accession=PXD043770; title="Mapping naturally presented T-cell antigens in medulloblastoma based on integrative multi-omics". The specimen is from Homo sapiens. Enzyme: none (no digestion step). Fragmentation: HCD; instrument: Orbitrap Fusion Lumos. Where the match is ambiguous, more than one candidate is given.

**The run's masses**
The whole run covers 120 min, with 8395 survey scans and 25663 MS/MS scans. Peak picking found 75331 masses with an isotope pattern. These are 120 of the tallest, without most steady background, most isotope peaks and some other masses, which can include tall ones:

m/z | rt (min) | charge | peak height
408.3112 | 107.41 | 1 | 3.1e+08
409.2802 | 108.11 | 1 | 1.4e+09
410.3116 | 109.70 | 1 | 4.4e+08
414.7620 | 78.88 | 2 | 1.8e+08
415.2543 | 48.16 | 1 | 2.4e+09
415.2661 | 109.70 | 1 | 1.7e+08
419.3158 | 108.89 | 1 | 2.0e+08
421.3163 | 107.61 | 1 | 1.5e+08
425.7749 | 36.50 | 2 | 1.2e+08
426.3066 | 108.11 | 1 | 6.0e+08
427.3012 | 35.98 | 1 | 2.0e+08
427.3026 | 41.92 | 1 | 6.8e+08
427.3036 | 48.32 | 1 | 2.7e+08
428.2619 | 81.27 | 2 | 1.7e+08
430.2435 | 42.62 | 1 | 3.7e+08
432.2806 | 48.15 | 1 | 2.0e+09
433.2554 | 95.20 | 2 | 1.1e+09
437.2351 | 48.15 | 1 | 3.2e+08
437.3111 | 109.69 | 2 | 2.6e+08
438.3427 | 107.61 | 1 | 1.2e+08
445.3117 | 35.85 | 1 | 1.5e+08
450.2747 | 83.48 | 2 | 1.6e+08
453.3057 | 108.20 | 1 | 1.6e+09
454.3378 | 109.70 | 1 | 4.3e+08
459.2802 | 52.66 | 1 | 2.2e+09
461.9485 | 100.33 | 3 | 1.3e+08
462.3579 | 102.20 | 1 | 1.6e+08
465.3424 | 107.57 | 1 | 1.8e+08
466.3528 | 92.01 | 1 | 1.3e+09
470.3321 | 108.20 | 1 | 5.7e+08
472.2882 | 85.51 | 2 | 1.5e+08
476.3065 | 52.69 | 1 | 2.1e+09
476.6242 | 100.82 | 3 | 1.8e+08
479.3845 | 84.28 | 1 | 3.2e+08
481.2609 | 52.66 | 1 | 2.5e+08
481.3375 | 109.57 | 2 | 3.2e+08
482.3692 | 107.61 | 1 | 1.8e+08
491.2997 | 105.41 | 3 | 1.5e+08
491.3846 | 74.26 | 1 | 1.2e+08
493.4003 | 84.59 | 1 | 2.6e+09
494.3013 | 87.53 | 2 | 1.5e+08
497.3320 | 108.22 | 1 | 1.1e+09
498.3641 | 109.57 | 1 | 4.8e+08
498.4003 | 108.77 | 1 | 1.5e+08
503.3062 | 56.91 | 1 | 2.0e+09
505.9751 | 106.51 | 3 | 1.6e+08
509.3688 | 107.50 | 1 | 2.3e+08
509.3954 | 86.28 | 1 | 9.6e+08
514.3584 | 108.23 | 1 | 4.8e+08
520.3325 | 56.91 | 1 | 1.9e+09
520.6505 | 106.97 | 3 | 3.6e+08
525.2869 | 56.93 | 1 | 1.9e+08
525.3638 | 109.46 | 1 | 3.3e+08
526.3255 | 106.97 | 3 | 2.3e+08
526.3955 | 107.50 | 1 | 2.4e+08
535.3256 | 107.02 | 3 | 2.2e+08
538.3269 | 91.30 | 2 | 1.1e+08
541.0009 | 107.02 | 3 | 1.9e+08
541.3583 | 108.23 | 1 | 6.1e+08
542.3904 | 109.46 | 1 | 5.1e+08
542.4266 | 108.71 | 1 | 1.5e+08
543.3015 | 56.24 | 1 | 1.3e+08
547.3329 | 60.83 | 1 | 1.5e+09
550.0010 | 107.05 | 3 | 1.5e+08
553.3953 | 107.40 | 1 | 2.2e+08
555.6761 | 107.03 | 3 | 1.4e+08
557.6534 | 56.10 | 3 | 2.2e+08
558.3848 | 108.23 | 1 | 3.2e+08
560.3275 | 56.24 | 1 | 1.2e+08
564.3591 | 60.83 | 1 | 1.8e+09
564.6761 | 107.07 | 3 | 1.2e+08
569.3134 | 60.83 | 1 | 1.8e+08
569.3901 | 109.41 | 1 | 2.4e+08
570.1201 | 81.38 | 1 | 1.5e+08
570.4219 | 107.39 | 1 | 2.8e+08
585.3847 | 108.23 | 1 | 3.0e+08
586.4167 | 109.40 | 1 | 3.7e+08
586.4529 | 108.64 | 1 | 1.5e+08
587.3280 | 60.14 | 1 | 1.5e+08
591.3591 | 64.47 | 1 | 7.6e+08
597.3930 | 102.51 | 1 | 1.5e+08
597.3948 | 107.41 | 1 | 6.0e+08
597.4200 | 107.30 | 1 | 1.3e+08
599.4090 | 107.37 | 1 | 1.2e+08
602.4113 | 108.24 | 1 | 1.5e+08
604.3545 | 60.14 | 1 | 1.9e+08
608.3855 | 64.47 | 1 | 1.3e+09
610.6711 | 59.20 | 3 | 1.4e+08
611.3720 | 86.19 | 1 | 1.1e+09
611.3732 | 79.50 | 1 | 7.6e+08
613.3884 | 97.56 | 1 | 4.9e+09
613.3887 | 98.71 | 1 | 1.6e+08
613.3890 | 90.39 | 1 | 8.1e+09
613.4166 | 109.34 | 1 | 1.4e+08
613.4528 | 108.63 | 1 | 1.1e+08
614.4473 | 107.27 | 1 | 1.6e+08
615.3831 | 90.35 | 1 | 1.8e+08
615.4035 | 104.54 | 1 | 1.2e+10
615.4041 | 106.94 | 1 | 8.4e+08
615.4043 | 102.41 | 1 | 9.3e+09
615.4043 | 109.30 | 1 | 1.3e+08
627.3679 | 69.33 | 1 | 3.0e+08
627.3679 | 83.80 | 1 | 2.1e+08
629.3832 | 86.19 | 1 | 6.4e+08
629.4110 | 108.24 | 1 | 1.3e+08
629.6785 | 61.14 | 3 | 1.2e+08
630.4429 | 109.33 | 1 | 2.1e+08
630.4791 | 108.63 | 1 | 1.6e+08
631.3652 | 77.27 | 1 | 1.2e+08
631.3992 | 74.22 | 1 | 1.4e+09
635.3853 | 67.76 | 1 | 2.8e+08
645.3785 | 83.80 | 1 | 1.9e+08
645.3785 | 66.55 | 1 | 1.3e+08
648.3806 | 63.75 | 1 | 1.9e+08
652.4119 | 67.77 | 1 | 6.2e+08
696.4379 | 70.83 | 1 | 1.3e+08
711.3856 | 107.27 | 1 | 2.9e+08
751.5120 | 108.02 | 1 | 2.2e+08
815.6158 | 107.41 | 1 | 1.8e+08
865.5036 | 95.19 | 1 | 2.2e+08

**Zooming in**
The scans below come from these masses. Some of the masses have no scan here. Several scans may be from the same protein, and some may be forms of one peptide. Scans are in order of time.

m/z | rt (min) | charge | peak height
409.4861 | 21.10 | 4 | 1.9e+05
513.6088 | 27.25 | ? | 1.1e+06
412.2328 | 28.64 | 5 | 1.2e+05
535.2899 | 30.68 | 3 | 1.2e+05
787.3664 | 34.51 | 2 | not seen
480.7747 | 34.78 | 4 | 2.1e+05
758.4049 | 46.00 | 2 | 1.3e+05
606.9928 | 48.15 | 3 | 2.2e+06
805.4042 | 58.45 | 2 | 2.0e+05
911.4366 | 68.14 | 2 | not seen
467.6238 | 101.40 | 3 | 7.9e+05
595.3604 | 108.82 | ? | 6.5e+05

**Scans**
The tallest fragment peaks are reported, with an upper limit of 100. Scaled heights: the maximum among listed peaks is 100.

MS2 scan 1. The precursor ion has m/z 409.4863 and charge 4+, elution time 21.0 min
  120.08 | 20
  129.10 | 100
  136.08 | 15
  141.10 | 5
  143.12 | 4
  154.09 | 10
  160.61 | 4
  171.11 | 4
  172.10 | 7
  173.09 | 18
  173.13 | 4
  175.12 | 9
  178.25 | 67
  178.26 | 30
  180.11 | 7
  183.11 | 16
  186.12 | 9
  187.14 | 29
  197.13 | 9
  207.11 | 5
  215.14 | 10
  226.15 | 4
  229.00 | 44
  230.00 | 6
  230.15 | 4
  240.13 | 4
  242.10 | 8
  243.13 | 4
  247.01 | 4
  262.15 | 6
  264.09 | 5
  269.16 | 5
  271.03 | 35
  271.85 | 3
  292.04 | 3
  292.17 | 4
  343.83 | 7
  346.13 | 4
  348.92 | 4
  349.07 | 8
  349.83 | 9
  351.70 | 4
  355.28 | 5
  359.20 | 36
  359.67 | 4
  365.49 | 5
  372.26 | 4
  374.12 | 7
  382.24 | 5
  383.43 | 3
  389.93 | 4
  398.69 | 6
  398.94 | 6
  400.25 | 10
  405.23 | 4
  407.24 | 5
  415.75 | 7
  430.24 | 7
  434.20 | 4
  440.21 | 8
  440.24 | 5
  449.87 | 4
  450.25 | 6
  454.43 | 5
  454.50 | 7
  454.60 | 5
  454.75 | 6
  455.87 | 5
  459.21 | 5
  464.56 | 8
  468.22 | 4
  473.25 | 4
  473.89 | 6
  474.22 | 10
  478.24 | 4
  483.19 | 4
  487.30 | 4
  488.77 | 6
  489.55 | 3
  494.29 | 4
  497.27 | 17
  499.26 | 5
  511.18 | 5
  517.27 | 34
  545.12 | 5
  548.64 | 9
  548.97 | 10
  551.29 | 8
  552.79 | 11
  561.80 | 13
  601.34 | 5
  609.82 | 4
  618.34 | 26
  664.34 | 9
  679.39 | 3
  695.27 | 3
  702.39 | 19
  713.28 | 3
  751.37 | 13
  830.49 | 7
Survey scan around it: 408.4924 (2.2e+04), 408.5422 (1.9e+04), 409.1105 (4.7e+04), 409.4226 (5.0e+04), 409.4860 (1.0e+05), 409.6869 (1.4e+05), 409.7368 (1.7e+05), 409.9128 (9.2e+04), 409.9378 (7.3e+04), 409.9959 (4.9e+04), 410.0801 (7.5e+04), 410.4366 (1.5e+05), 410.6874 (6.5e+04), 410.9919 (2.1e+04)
Peak identities: {"175.12": "y1 +R", "262.15": "y2 +S", "359.20": "y3 +P", "180.11": "y3++", "487.30": "y4 +K", "601.34": "y5 +N", "702.39": "y6 +T", "351.70": "y6++", "830.49": "y7 +K", "415.75": "y7++", "497.27": "y8++ +Y", "561.80": "y9++ +E", "618.34": "y10++ +I", "186.12": "b2 +GK", "400.25": "b4 +TI", "292.17": "y5-H2O++", "407.24": "y7-NH3++", "488.77": "y8-NH3++", "552.79": "y9-H2O++", "609.82": "y10-NH3++", "269.16": "b3-H2O", "382.24": "b4-H2O", "372.26": "a4", "136.08": "immonium Y"}
Possible identities: {"GKTIIEYKTNKPSR": "secure"}
Protein: Collagen alpha-2(I) chain (COL1A2, P08123)

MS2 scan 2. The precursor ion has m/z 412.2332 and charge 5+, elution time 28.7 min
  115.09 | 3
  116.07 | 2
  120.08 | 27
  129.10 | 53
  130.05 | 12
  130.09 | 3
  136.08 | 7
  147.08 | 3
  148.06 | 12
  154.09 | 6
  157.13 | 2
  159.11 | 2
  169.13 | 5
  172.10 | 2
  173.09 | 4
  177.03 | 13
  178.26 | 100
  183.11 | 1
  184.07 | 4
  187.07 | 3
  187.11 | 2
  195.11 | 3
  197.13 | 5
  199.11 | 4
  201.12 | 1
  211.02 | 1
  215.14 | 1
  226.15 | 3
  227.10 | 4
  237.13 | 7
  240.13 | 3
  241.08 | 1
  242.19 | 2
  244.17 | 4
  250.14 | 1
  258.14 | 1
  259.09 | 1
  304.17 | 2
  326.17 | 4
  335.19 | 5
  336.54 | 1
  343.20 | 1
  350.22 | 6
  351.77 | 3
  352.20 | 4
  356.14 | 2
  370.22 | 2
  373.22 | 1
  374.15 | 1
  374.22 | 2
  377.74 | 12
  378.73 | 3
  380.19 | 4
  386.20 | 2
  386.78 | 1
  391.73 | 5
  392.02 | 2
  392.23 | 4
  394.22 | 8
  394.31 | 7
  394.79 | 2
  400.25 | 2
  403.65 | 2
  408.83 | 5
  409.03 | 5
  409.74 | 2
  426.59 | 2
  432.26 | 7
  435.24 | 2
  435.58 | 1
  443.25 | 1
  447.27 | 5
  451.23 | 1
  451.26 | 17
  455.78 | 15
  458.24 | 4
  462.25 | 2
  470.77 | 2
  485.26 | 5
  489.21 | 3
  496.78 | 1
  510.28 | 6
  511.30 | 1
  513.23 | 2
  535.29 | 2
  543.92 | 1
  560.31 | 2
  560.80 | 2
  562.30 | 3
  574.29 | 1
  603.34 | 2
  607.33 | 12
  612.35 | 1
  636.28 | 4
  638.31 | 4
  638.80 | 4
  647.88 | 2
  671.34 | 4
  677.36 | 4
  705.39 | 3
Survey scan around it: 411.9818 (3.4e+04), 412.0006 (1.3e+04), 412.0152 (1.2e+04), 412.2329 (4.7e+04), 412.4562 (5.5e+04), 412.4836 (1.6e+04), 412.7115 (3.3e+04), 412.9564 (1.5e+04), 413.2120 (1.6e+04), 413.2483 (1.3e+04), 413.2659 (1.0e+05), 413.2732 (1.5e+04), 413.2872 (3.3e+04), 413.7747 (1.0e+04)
Peak identities: {"373.22": "y3 +RPT", "510.28": "y4 +H", "607.33": "y5 +P", "304.17": "y5++", "574.29": "y10++", "250.14": "b4++", "335.19": "b6++ +LG", "391.73": "b7++ +I", "455.78": "b8++ +K", "336.54": "b9+++ +P", "199.11": "y2-H2O", "447.27": "b8-NH3++", "603.34": "b11-H2O++", "408.83": "p-NH3^5", "409.03": "p-NH3^5 13C"}
Possible identities: {"RGERLGIKPESVQPHRPT": "probable"}
Protein: Cysteine and glycine-rich protein 2 (CSRP2, Q16527)

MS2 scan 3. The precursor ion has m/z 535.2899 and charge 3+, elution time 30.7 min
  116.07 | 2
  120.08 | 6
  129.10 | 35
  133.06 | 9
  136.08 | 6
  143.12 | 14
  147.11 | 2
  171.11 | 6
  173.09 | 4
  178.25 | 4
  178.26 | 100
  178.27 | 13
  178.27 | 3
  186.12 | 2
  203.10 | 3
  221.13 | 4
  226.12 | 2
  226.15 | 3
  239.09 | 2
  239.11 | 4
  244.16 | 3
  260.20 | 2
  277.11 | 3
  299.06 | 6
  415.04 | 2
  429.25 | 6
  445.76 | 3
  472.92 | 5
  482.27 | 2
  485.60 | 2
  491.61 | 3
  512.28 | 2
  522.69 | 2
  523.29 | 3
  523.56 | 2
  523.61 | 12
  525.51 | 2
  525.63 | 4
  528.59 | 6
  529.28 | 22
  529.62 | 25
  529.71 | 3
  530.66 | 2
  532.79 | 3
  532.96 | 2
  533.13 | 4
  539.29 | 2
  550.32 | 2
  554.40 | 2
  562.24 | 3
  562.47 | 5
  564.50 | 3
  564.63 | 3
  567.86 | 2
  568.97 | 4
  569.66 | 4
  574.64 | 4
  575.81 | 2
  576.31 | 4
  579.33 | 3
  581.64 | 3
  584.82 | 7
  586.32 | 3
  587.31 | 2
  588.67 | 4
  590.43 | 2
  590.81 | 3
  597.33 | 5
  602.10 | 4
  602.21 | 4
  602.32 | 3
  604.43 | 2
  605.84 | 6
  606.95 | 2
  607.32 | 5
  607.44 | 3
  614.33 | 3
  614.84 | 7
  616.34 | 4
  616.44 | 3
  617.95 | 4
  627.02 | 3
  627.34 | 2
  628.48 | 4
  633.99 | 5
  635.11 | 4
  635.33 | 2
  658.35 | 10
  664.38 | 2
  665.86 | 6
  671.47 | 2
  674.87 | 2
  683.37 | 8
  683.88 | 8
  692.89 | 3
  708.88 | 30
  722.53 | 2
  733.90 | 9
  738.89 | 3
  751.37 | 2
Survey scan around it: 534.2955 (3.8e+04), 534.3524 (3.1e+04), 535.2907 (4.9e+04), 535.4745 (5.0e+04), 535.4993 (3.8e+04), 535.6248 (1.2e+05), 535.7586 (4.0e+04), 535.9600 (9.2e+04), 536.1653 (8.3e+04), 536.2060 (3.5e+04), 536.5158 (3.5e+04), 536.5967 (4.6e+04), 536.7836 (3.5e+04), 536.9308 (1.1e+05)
Peak identities: {"133.06": "y1 +N", "277.11": "y3 +GS", "683.37": "y13++", "733.90": "y14++ +T", "239.11": "b2 +HT", "579.33": "b10++", "614.84": "b11++ +A", "664.38": "b12++ +V", "692.89": "b13++ +G", "658.35": "y7-H2O", "674.87": "y13-NH3++", "605.84": "b11-H2O++", "683.88": "b13-H2O++", "529.28": "p-H2O+++", "529.62": "p-NH3+++", "136.08": "immonium Y"}
Possible identities: {"HTIGRYISTKAVGSN": "secure"}
Protein: Protein-glutamine gamma-glutamyltransferase E (TGM3, Q08188)

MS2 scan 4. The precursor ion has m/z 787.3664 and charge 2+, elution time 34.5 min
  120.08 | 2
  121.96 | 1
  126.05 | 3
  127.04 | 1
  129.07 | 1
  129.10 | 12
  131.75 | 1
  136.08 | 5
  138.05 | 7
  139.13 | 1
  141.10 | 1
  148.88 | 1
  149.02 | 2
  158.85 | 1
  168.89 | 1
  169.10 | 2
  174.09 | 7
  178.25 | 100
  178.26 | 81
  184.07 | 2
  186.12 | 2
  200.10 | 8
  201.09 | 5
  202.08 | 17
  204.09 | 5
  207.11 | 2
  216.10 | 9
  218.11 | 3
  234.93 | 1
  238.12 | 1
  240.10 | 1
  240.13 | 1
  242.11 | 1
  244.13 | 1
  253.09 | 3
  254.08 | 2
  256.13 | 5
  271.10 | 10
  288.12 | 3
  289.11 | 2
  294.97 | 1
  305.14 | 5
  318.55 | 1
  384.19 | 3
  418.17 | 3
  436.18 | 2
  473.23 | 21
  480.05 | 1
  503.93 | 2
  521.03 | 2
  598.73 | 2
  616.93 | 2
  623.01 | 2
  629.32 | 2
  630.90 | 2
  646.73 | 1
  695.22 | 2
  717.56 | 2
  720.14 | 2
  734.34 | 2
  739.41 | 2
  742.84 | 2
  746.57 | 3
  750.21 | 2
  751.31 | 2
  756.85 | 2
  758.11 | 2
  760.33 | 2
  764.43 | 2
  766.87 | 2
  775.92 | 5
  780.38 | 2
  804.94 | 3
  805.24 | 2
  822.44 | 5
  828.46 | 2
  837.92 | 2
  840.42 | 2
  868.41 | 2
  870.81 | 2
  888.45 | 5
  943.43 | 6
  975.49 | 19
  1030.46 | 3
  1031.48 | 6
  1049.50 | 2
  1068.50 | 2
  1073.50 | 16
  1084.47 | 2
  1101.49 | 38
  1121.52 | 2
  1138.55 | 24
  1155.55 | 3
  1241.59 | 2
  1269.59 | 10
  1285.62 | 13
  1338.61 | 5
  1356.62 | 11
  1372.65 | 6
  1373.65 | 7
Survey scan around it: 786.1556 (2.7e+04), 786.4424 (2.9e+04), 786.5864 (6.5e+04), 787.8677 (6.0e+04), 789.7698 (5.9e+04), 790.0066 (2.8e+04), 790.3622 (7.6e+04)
Peak identities: {"218.11": "y2 +QA", "305.14": "y3 +S", "473.23": "y5 +PA", "888.45": "y9", "975.49": "y10 +S", "1138.55": "y11 +Y", "1285.62": "y12 +F", "1372.65": "y13 +S", "202.08": "b2 +NS", "289.11": "b3 +S", "436.18": "b4 +F", "943.43": "b8", "1030.46": "b9 +S", "1101.49": "b10 +A", "1269.59": "b12 +PA", "1356.62": "b13 +S", "742.84": "b14++ +Q", "200.10": "y2-H2O", "201.09": "y2-NH3", "288.12": "y3-NH3", "1121.52": "y11-NH3", "184.07": "b2-H2O", "271.10": "b3-H2O", "418.17": "b4-H2O", "1084.47": "b10-NH3", "1338.61": "b13-H2O", "734.34": "b14-NH3++", "174.09": "a2", "1073.50": "a10", "1241.59": "a12", "238.12": "int(SAP-H2O)", "240.13": "int(APA)", "256.13": "int(SAP)", "384.19": "int(PASQ)", "120.08": "immonium F", "136.08": "immonium Y", "1373.65": "y13 13C"}
Possible identities: {"NSSFYSTRSAPASQA": "secure"}
Protein: Nuclear mitotic apparatus protein 1 (NUMA1, Q14980)

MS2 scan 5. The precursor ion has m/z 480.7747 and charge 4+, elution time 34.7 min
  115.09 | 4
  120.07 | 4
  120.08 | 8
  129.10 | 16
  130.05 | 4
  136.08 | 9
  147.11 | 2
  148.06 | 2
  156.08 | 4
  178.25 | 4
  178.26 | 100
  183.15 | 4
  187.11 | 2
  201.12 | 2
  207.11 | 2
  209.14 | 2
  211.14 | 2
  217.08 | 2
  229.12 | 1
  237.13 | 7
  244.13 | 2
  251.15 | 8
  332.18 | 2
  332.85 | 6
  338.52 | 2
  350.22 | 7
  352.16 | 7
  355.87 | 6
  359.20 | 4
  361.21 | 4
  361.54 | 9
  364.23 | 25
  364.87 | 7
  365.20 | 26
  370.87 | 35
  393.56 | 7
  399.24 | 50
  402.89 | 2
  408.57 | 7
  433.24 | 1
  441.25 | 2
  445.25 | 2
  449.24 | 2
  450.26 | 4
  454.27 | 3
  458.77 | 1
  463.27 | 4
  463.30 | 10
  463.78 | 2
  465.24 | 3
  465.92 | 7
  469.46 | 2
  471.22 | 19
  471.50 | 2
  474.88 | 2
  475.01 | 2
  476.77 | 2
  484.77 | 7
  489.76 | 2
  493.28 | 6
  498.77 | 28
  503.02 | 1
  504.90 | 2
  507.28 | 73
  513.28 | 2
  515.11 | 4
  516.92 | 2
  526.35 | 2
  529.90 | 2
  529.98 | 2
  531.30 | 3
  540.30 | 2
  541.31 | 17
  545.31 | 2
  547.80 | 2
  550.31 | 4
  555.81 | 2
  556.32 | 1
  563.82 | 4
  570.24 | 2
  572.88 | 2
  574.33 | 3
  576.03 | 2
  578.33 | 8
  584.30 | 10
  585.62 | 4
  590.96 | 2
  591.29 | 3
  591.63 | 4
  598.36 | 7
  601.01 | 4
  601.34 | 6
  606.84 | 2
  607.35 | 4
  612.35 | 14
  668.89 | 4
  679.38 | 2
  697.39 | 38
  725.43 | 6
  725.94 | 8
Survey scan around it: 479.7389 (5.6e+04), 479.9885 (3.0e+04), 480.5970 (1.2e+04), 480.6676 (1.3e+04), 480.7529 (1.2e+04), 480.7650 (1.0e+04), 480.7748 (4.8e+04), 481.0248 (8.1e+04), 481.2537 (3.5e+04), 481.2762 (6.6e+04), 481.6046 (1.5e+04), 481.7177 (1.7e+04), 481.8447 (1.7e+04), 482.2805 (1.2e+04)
Peak identities: {"120.07": "y1 +T", "471.22": "y4 +HVD", "584.30": "y5 +I", "697.39": "y6 +L", "454.27": "y8++ +PL", "450.26": "b8++", "507.28": "b9++ +N", "338.52": "b9+++", "555.81": "b10++ +P", "370.87": "b10+++", "612.35": "b11++ +L", "408.57": "b11+++", "668.89": "b12++ +L", "725.43": "b13++ +I", "601.01": "b16+++ +HVD", "217.08": "y2-H2O", "679.38": "y6-H2O", "441.25": "b8-H2O++", "498.77": "b9-NH3++", "129.10": "a2", "350.22": "int(IHV)", "352.16": "int(HVD)", "364.23": "int(LIH)", "463.30": "int(LIHV)", "465.24": "int(IHVD)", "601.34": "b16+++ 13C", "725.94": "b13++ 13C"}
Possible identities: {"VGRSRKQSNPLLIHVDT": "probable"}
Protein: Prolyl endopeptidase (PREP, P48147)

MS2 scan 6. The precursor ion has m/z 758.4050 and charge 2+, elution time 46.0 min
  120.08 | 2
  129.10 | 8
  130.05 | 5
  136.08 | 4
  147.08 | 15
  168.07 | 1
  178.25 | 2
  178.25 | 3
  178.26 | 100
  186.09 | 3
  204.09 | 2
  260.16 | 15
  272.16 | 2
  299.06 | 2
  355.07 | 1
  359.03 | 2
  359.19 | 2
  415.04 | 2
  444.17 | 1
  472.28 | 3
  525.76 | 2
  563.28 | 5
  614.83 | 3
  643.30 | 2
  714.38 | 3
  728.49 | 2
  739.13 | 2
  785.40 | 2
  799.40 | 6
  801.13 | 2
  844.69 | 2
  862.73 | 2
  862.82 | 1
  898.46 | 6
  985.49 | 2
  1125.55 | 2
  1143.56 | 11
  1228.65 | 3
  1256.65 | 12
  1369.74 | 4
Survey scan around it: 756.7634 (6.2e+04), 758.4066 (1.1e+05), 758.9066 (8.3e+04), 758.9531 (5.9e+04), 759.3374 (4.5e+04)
Peak identities: {"147.08": "y1 +Q", "260.16": "y2 +I", "186.09": "b2 +GQ", "444.17": "b4 +EE", "643.30": "b6 +KA", "799.40": "b8 +GV", "898.46": "b9 +V", "985.49": "b10 +S", "1143.56": "b12 +TG", "1256.65": "b13 +L", "1369.74": "b14 +I", "130.05": "y1-NH3", "1125.55": "b12-H2O", "563.28": "b12-H2O++", "1228.65": "a13", "272.16": "int(TGL)", "359.19": "int(STGL)"}
Possible identities: {"GQEEKAGVVSTGLIQ": "secure"}
Protein: HLA class II histocompatibility antigen, DR beta 3 chain (HLA-DRB3, P79483) (or a close relative)

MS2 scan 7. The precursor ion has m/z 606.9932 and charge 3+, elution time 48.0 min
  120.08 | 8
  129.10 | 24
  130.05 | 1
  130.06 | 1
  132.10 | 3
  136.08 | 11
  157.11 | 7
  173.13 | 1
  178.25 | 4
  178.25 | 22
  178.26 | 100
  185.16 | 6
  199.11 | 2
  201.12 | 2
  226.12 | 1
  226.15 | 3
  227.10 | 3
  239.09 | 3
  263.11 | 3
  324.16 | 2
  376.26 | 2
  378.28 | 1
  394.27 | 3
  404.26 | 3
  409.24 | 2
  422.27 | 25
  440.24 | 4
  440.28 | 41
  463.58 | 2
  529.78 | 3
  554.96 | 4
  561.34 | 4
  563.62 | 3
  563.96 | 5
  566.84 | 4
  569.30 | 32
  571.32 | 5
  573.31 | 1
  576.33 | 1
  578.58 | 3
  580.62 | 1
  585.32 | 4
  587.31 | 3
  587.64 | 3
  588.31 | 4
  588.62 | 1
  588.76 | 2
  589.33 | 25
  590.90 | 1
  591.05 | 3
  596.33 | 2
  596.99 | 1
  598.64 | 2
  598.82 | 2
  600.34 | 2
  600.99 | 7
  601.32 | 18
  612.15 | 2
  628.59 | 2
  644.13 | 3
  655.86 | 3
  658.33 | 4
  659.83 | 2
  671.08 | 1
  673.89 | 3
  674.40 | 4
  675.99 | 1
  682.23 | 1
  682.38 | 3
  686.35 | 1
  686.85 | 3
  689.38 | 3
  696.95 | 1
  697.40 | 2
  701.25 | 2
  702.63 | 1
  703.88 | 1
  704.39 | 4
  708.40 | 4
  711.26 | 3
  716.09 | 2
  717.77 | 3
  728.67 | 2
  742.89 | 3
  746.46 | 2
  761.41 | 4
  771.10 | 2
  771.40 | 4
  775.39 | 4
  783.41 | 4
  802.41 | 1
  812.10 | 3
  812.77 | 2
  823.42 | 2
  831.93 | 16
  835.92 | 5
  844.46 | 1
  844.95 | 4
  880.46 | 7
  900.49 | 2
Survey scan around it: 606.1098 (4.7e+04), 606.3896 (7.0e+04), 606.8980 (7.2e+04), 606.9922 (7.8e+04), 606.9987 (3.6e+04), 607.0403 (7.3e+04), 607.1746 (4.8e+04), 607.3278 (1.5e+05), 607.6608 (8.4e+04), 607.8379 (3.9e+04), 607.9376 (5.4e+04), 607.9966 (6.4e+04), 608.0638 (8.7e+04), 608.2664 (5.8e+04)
Peak identities: no assignments
Possible identities: not identified

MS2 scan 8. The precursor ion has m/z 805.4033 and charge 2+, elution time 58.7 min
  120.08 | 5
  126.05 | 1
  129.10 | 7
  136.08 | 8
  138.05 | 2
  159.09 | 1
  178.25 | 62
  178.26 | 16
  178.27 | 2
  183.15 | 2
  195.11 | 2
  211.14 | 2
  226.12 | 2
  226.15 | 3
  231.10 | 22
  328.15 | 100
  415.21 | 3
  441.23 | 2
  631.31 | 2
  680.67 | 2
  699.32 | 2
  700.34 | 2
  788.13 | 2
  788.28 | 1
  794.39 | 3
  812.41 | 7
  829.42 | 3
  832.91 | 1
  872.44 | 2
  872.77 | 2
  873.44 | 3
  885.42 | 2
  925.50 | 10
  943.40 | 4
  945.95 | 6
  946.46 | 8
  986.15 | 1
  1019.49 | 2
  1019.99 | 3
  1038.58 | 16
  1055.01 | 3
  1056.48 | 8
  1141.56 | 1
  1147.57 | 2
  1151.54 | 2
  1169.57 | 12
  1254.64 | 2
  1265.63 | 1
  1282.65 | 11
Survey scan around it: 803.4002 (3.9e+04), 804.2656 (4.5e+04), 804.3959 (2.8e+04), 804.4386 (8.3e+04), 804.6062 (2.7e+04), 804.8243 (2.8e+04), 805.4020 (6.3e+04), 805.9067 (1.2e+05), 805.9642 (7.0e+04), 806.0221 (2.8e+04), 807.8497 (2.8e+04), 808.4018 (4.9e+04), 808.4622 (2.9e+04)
Peak identities: {"231.10": "y2 +PD", "328.15": "y3 +P", "441.23": "y4 +I", "943.40": "b9", "1056.48": "b10 +L", "1169.57": "b11 +I", "1282.65": "b12 +I", "1265.63": "b12-NH3", "1141.56": "a11", "183.15": "int(IP-CO)", "195.11": "int(PP)", "211.14": "int(IP)", "226.15": "int(PK)"}
Possible identities: {"DEPKSGEEALIIPPD": "probable"}
Protein: Integral membrane protein 2B (ITM2B, Q9Y287)

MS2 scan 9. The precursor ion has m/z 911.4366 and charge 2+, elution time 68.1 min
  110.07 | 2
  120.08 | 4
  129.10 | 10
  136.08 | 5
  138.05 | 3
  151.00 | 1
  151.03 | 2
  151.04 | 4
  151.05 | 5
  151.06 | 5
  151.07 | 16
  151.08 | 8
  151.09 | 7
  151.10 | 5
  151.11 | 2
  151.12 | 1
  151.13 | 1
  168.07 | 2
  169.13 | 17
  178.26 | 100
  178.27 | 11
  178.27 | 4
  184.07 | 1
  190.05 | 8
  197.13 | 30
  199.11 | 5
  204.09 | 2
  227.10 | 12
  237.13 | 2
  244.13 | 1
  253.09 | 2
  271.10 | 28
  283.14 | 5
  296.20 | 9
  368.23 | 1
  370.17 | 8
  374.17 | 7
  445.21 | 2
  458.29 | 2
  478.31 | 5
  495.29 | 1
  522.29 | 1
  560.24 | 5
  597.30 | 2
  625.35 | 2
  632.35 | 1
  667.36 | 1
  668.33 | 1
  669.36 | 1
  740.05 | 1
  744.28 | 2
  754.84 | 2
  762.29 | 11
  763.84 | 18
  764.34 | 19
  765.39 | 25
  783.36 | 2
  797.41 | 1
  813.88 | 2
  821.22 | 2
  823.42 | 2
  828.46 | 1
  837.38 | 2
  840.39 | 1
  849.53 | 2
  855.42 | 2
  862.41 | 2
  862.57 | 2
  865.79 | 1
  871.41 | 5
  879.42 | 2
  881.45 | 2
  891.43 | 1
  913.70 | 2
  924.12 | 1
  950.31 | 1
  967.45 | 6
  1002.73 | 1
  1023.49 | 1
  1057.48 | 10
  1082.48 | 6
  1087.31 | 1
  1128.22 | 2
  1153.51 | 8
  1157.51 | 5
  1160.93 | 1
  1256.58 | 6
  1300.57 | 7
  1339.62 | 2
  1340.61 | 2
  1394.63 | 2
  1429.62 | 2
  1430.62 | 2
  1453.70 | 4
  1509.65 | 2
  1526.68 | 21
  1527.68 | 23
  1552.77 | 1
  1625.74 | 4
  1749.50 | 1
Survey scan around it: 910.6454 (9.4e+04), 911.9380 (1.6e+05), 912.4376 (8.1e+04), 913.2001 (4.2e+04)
Peak identities: {"271.10": "y2 +HD", "370.17": "y3 +V", "597.30": "y5 +NI", "668.33": "y6 +A", "765.39": "y7 +P", "967.45": "y9 +SD", "1082.48": "y10 +D", "1153.51": "y11 +A", "1300.57": "y12 +F", "1429.62": "y13 +E", "1526.68": "y14 +P", "763.84": "y14++", "1625.74": "y15 +V", "197.13": "b2 +VP", "296.20": "b3 +V", "522.29": "b5 +PE", "669.36": "b6 +F", "855.42": "b8 +AD", "1057.48": "b10 +SD", "1339.62": "b13 +PAN", "253.09": "y2-H2O", "862.41": "y8-H2O", "1509.65": "y14-NH3", "754.84": "y14-H2O++", "169.13": "a2", "283.14": "int(PAN)", "374.17": "int(PEF)", "445.21": "int(PEFA)", "495.29": "int(PANIV)", "560.24": "int(PEFAD)", "632.35": "int(PANIVH)", "110.07": "immonium H", "120.08": "immonium F", "764.34": "y14++ 13C", "1340.61": "b13 13C", "1430.62": "y13 13C", "1527.68": "y14 13C"}
Possible identities: {"VPVPEFADSDPANIVHD": "secure"}
Protein: Integral membrane protein 2B (ITM2B, Q9Y287)

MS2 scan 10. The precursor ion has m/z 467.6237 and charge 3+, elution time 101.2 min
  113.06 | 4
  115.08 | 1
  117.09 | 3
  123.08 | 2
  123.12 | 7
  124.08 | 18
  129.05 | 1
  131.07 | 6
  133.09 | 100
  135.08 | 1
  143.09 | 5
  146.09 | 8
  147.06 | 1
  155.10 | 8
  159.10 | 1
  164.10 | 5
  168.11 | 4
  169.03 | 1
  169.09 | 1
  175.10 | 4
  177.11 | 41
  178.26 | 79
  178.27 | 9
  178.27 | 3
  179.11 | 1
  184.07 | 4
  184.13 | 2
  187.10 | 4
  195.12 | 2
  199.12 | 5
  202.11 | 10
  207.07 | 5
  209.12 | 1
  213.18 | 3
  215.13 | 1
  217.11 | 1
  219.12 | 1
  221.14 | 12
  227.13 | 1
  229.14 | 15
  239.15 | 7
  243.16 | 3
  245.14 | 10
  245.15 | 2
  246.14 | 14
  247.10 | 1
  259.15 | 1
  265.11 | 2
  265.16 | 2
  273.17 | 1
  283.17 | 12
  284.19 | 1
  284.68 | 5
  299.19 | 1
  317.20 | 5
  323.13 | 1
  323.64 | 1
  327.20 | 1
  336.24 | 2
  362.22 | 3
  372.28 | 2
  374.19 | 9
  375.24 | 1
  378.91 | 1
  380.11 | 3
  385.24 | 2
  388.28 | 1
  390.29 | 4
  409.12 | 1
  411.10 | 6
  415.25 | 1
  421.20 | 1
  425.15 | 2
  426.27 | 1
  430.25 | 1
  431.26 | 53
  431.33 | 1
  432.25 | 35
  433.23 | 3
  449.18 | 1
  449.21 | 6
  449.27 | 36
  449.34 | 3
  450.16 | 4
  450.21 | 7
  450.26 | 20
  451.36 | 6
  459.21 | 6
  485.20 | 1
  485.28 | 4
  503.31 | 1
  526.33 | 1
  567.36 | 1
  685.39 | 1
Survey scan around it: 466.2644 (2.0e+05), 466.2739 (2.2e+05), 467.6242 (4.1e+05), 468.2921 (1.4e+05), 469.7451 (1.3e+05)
Peak identities: no assignments
Possible identities: no reliable match

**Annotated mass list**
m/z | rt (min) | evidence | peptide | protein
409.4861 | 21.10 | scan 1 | GKTIIEYKTNKPSR | COL1A2
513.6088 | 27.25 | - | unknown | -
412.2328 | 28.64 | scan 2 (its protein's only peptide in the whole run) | RGERLGIKPESVQPHRPT | CSRP2 (rests on one peptide)
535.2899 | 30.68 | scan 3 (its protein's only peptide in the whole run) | HTIGRYISTKAVGSN | TGM3 (rests on one peptide)
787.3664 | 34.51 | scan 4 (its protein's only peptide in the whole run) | NSSFYSTRSAPASQA | NUMA1 (rests on one peptide)
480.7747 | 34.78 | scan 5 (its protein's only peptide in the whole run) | VGRSRKQSNPLLIHVDT | PREP (rests on one peptide)
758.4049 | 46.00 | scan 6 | GQEEKAGVVSTGLIQ | HLA-DRB3 (or a close relative)
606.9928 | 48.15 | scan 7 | unknown | -
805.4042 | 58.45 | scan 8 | DEPKSGEEALIIPPD | ITM2B
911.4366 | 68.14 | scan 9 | VPVPEFADSDPANIVHD | ITM2B
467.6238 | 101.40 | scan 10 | unknown | -
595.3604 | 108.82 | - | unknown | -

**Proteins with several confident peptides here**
- Scans 8 and 9: 2 peptides of Integral membrane protein 2B (ITM2B, Q9Y287). These scans cover residues 18-32 and 132-148 of its 266 residues.